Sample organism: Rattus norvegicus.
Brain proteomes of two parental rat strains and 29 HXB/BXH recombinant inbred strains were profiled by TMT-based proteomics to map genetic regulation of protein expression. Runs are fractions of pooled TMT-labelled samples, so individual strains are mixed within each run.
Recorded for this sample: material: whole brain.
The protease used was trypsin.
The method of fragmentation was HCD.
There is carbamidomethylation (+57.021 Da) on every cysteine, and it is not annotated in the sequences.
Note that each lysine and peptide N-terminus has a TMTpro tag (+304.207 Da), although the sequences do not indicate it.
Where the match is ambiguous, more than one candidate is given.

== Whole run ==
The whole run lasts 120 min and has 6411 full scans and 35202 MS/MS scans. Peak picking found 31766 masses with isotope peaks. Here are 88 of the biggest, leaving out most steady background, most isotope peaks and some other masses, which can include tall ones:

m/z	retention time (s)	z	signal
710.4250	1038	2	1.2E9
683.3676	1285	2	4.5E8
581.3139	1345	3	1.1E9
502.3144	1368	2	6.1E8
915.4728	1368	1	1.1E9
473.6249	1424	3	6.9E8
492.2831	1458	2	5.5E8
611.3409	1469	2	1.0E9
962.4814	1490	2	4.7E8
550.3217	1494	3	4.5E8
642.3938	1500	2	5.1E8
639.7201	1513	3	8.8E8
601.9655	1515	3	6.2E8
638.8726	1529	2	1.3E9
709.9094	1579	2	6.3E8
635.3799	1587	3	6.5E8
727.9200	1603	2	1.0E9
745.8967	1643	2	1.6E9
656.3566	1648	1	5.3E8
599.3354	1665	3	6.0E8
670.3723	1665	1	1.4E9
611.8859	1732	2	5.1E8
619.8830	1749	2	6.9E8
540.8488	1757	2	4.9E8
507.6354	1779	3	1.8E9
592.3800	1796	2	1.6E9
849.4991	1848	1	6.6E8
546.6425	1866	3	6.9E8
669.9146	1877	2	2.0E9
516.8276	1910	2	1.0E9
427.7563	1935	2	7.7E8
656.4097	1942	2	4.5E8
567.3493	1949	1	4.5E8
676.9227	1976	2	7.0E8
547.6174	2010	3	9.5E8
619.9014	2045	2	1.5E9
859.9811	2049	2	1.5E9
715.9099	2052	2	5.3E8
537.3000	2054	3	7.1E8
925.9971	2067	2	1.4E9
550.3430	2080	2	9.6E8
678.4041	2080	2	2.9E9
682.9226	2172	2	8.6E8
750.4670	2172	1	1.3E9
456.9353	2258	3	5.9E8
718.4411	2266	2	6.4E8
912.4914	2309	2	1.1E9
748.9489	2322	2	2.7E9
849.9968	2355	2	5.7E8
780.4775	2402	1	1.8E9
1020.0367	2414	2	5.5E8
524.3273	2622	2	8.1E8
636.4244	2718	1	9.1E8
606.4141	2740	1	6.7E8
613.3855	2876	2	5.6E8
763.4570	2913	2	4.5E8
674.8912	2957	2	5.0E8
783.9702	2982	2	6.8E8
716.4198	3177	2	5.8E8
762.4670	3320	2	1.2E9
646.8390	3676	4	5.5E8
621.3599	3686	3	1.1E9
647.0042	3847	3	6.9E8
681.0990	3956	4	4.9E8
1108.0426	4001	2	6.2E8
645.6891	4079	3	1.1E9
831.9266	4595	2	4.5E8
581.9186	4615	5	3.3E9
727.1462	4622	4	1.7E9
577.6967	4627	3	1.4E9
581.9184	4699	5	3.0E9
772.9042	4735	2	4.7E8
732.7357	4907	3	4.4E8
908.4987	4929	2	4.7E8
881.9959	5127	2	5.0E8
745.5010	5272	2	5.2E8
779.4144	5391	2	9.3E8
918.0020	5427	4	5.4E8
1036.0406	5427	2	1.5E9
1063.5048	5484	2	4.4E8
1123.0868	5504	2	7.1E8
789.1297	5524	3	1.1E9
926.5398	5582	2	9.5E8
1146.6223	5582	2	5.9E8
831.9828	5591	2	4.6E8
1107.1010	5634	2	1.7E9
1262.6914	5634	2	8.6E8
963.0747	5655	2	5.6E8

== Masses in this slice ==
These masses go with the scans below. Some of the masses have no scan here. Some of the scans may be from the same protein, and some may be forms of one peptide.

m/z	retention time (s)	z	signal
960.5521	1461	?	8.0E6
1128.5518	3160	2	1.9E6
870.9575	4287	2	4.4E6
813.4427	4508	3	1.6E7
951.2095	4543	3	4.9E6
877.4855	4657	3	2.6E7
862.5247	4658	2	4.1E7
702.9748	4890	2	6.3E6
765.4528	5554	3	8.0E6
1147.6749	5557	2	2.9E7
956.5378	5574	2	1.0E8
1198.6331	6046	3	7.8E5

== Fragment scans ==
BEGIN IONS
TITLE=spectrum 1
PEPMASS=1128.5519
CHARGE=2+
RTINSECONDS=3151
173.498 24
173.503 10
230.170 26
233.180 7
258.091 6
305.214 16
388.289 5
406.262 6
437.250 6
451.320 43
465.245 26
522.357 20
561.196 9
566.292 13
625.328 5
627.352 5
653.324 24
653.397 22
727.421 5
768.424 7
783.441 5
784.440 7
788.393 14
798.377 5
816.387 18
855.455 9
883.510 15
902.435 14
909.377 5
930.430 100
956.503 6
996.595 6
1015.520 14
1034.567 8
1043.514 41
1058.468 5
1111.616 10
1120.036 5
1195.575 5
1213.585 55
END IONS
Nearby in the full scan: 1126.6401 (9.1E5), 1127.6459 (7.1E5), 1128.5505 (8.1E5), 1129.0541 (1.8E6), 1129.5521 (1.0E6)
Ions assigned: 258.091 [internal-PC], 305.214 [cleaved tag], 437.250 [a1], 451.320 [y1], 465.245 [b1], 522.357 [y2], 561.196 [internal-PCTSD], 566.292 [b2], 625.328 [a3], 653.324 [b3], 653.397 [y3], 768.424 [y4], 788.393 [a4], 798.377 [b4-H2O], 816.387 [b4], 855.455 [y5], 902.435 [a5], 930.430 [b5], 956.503 [y6], 1015.520 [a6], 1043.514 [b6], 1120.036 [precursor-NH3^2+], 1195.575 [y8-H2O], 1213.585 [y8]
Putative peptide: CTSYNIPCTSDMAK [very high]

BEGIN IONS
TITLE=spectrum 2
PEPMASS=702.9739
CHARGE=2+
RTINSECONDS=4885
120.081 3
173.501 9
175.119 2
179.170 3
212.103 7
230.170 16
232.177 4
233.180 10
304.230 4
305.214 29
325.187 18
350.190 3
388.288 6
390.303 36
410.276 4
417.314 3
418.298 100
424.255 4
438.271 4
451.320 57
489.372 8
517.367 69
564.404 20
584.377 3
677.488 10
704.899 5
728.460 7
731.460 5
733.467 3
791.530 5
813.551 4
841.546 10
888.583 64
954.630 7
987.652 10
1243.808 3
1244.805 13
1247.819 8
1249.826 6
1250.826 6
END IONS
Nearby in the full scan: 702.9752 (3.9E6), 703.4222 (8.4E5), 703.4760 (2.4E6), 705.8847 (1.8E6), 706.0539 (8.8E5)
Ions assigned: 212.103 [internal-PN], 305.214 [cleaved tag], 325.187 [internal-PNL], 390.303 [a1], 418.298 [b1], 424.255 [internal-VPNL], 438.271 [internal-PNLI], 451.320 [y1], 489.372 [a2], 517.367 [b2], 564.404 [y2], 677.488 [y3], 728.460 [b4], 791.530 [y4], 813.551 [a5], 841.546 [b5], 888.583 [y5], 954.630 [b6], 987.652 [y6]
Putative peptide: IVPNLIK [very high]

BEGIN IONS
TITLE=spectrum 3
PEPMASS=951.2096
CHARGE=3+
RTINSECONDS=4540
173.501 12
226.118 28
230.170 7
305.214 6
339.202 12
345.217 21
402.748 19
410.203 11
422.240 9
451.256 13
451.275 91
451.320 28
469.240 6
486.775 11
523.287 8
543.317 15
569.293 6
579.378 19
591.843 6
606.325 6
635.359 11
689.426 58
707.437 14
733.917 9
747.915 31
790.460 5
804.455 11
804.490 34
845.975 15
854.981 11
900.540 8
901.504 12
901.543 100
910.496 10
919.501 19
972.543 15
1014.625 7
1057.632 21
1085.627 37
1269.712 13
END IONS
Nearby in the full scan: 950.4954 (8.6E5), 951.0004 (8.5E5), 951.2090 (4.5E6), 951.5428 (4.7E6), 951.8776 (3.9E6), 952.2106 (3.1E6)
Ions assigned: 226.118 [internal-PQ], 305.214 [cleaved tag], 339.202 [internal-PQL], 345.217 [b3^2+], 402.748 [y4^2+], 410.203 [internal-PSPQ], 451.256 [b5^2+], 451.275 [y5^2+], 451.320 [y1], 486.775 [b6^2+], 523.287 [internal-PSPQL], 543.317 [b7^2+], 569.293 [internal-PQLTE], 579.378 [y2], 591.843 [b8^2+], 635.359 [b9^2+], 689.426 [b3], 707.437 [y3], 747.915 [b11^2+], 804.455 [b12^2+], 804.490 [y4], 845.975 [b13-H2O^2+], 854.981 [b13^2+], 901.504 [b5], 901.543 [y5], 910.496 [b14-H2O^2+], 919.501 [b14^2+], 972.543 [b6], 1014.625 [y6], 1057.632 [a7], 1085.627 [b7], 1269.712 [b9]
Putative peptide: RLDPDAIPSPQLTELPPQQK [very high]

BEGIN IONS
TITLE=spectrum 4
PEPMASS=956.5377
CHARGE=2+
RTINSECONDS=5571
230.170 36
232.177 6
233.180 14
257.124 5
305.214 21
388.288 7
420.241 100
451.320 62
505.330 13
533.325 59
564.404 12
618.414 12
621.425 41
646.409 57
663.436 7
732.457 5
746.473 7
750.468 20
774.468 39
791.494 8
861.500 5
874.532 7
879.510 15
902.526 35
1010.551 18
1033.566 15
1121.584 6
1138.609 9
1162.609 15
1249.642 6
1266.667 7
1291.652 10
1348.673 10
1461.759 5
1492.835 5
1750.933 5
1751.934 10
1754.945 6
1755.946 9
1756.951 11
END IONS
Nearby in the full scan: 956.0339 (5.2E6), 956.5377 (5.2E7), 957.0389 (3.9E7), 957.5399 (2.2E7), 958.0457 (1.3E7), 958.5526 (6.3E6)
Ions assigned: 257.124 [internal-QQ], 305.214 [cleaved tag], 420.241 [b1], 451.320 [y1], 505.330 [a2], 533.325 [b2], 564.404 [y2], 618.414 [a3], 621.425 [y3], 646.409 [b3], 732.457 [y4-H2O], 746.473 [a4], 750.468 [y4], 774.468 [b4], 861.500 [y5-H2O], 874.532 [a5], 879.510 [y5], 902.526 [b5], 1010.551 [y6], 1033.566 [b6], 1121.584 [y7-NH3], 1138.609 [y7], 1162.609 [b7], 1249.642 [y8-NH3], 1266.667 [y8], 1291.652 [b8], 1348.673 [b9], 1461.759 [b10], 1492.835 [y10]
Putative peptide: DLLQQMEEGLK [very high]

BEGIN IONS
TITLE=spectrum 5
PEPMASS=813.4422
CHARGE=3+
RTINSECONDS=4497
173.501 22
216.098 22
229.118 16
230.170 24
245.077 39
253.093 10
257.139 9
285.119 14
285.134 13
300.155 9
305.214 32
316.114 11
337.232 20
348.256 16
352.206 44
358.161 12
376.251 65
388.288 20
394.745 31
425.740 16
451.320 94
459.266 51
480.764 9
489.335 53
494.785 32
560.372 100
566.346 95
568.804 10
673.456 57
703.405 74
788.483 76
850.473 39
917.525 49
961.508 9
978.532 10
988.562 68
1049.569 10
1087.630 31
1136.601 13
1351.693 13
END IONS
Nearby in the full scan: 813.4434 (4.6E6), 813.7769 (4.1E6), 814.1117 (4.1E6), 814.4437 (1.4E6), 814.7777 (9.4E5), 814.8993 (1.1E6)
Ions assigned: 216.098 [internal-SQ], 229.118 [internal-LD], 245.077 [internal-DE], 253.093 [internal-HD], 257.139 [internal-FH-CO], 285.134 [internal-FH], 300.155 [internal-ALD], 305.214 [cleaved tag], 316.114 [internal-DEA], 348.256 [a1], 352.206 [y3^2+], 358.161 [internal-LDE], 376.251 [b1], 425.740 [y4^2+], 451.320 [y1], 480.764 [y5-H2O^2+], 489.335 [b2], 560.372 [b3], 566.346 [y2], 568.804 [y7^2+], 673.456 [b4], 703.405 [y3], 788.483 [b5], 850.473 [y4], 917.525 [b6], 961.508 [y5-NH3], 978.532 [y5], 988.562 [b7], 1049.569 [y6], 1087.630 [b8], 1136.601 [y7], 1351.693 [y9]
Putative peptide: ALALDEAVSQSAQFHDK [very high]

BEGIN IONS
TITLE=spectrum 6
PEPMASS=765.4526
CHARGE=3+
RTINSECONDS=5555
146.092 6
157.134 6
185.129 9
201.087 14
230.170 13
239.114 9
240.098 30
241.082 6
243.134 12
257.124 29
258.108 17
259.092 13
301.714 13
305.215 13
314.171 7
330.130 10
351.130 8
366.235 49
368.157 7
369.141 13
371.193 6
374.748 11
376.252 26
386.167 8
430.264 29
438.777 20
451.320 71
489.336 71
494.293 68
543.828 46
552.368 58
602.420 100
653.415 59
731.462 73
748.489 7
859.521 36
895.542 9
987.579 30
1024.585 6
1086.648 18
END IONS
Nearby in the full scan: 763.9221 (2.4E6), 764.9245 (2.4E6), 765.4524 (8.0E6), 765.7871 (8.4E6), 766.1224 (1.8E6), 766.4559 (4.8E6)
Ions assigned: 157.134 [internal-LA-CO], 185.129 [internal-LA], 201.087 [internal-AE], 240.098 [internal-EQ-H2O], 241.082 [internal-EE-H2O], 243.134 [internal-LE], 257.124 [internal-QQ], 258.108 [internal-EQ], 259.092 [internal-EE], 305.215 [cleaved tag], 314.171 [internal-LAE], 330.130 [internal-AEE], 368.157 [internal-EQQ-H2O], 371.193 [internal-LEQ], 374.748 [y4-H2O^2+], 376.252 [b1], 386.167 [internal-EQQ], 451.320 [y1], 489.336 [b2], 552.368 [y2], 602.420 [b3], 653.415 [y3], 731.462 [b4], 748.489 [y4-H2O], 859.521 [b5], 895.542 [y5], 987.579 [b6], 1024.585 [y6], 1086.648 [b7]
Putative peptide: AILEQQVLAEELTTK [very high]

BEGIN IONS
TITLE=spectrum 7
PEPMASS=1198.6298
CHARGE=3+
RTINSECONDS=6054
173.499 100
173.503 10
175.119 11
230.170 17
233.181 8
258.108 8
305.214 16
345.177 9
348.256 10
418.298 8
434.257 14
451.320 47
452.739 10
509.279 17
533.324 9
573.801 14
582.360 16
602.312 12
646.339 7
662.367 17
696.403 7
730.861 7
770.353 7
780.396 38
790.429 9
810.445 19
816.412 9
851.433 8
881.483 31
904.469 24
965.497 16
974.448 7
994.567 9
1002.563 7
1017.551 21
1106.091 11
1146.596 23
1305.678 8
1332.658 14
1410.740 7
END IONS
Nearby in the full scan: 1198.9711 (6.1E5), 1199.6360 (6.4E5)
Ions assigned: 258.108 [internal-EQ], 305.214 [cleaved tag], 345.177 [internal-LSSG], 434.257 [b1], 451.320 [y1], 533.324 [b2], 582.360 [y2], 662.367 [b3], 696.403 [y3], 790.429 [b4], 810.445 [y4], 881.483 [y5], 904.469 [b5], 994.567 [y6], 1017.551 [b6], 1146.596 [b7], 1305.678 [y9-NH3], 1332.658 [b9]
Putative peptide: EVEQNLEGEQVAALSSGLIQEALANNMK [high]

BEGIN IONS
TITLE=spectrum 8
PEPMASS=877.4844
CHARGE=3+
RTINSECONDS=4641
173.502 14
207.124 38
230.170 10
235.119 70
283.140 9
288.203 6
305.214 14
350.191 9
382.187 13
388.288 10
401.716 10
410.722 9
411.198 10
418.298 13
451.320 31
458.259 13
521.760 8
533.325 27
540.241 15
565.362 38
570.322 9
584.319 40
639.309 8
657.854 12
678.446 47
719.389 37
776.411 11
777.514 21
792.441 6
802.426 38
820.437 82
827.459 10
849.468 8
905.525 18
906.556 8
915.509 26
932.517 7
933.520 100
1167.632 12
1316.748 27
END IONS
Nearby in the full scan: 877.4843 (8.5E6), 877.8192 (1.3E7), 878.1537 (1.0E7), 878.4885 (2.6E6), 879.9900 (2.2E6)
Ions assigned: 207.124 [internal-PH-CO], 235.119 [internal-PH], 283.140 [internal-PAN], 305.214 [cleaved tag], 382.187 [internal-PHF], 411.198 [internal-PANQ], 418.298 [b1], 451.320 [y1], 533.325 [b2], 540.241 [internal-PANQE], 565.362 [y2], 584.319 [b8^2+], 639.309 [internal-PANQEV], 657.854 [b9^2+], 678.446 [y3], 719.389 [b4], 777.514 [y4], 792.441 [a5], 802.426 [b5-H2O], 820.437 [b5], 849.468 [y12^2+], 905.525 [a6], 906.556 [y5], 915.509 [b6-H2O], 933.520 [b6], 1167.632 [b8], 1316.748 [y9]
Putative peptide: LDGETIPHFPANQEVLNK [very high]

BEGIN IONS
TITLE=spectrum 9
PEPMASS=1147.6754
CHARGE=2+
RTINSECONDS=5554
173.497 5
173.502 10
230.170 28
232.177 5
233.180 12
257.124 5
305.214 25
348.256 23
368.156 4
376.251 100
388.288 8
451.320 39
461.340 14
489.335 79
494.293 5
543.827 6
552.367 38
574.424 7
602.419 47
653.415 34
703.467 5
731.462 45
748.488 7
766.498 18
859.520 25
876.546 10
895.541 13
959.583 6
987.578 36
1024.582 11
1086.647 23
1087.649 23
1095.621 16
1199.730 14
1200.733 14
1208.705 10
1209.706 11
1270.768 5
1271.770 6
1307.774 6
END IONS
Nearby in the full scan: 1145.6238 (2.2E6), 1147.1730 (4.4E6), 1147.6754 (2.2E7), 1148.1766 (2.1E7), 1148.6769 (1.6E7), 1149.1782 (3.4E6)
Same neutral mass as scan 6, in a different charge state and at about the same time. Shared peaks include scan 6's b5, b6, b7, y1, y2, y3, y5 and y6.
Ions assigned: 257.124 [internal-QQ], 305.214 [cleaved tag], 348.256 [a1], 376.251 [b1], 451.320 [y1], 461.340 [a2], 489.335 [b2], 552.367 [y2], 574.424 [a3], 602.419 [b3], 653.415 [y3], 703.467 [a4], 731.462 [b4], 748.488 [y4-H2O], 766.498 [y4], 859.520 [b5], 895.541 [y5], 959.583 [a6], 987.578 [b6], 1024.582 [y6], 1086.647 [b7], 1087.649 [b7 isotope], 1095.621 [y7], 1199.730 [b8], 1200.733 [b8 isotope], 1208.705 [y8], 1209.706 [y8 isotope], 1270.768 [b9], 1271.770 [b9 isotope], 1307.774 [y9]
Putative peptide: AILEQQVLAEELTTK [very high]

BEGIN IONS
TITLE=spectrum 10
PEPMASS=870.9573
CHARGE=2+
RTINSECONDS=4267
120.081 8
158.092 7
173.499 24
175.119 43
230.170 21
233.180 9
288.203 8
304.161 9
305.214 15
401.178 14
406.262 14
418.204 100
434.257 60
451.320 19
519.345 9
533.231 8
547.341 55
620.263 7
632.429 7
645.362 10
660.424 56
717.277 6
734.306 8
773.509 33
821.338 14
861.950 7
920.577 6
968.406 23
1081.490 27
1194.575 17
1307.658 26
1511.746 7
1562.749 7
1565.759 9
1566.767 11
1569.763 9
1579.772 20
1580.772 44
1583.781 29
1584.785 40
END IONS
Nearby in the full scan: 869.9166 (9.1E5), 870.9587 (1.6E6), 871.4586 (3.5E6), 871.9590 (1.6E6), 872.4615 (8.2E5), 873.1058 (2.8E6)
Ions assigned: 120.081 [imm F], 158.092 [y1-NH3], 175.119 [y1], 304.161 [y2], 305.214 [cleaved tag], 401.178 [y3-NH3], 406.262 [a1], 418.204 [y3], 434.257 [b1], 519.345 [a2], 533.231 [y4], 547.341 [b2], 620.263 [y5], 632.429 [a3], 660.424 [b3], 717.277 [y6-NH3], 734.306 [y6], 773.509 [b4], 821.338 [y7], 861.950 [precursor-H2O^2+], 920.577 [b5], 968.406 [y8], 1081.490 [y9], 1194.575 [y10], 1307.658 [y11]
Putative peptide: ELILFSNSDNER [very high]

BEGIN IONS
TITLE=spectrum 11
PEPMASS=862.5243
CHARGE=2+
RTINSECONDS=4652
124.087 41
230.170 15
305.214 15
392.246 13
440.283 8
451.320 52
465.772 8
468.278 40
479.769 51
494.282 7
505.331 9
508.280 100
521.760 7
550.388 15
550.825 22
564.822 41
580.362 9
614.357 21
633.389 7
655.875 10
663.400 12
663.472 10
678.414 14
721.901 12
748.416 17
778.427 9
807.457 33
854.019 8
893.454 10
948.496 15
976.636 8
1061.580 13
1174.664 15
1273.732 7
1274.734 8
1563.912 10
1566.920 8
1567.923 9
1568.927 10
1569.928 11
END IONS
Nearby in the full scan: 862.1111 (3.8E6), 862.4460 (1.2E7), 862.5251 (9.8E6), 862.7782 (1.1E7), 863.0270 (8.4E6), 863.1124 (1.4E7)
Ions assigned: 305.214 [cleaved tag], 392.246 [b1], 451.320 [y1], 505.331 [b2], 550.388 [y2], 633.389 [b3], 663.472 [y3], 748.416 [b4], 854.019 [precursor-NH3^2+], 948.496 [b6], 976.636 [y6], 1061.580 [b7], 1174.664 [b8], 1273.732 [b9], 1274.734 [b9 isotope]
Putative peptide: SIQDAELLVK [very high]

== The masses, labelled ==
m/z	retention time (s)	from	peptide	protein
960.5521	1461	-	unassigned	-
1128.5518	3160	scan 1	CTSYNIPCTSDMAK	Sec24c
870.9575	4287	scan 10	ELILFSNSDNER	Top2b
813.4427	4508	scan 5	ALALDEAVSQSAQFHDK	a variant or close relative of Macf1
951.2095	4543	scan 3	RLDPDAIPSPQLTELPPQQK	Sec24c
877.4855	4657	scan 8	LDGETIPHFPANQEVLNK	Adss2
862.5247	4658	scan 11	SIQDAELLVK	Macf1
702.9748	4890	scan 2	IVPNLIK	Lancl2
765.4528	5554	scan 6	AILEQQVLAEELTTK	Macf1
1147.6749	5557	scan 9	AILEQQVLAEELTTK	Macf1
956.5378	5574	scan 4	DLLQQMEEGLK	Lancl2
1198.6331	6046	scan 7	EVEQNLEGEQVAALSSGLIQEALANNMK	Macf1

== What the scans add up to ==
- Scans 1 and 3: 2 peptides of SEC24 homolog C, COPII coat complex component (Sec24c, A0A0G2K626). These scans cover residues 321-340 and 400-413 of its 1118 residues.
- Scans 2 and 4: 2 peptides of LanC like glutathione S-transferase 2 (Lancl2, A0ABK0LJ32). These scans cover residues 133-139 and 147-157 of its 514 residues.
- Scans 5, 6, 7, 9 and 11: 4 peptides of Microtubule-actin cross-linking factor 1 (Macf1, D3ZHV2) or of its close relatives.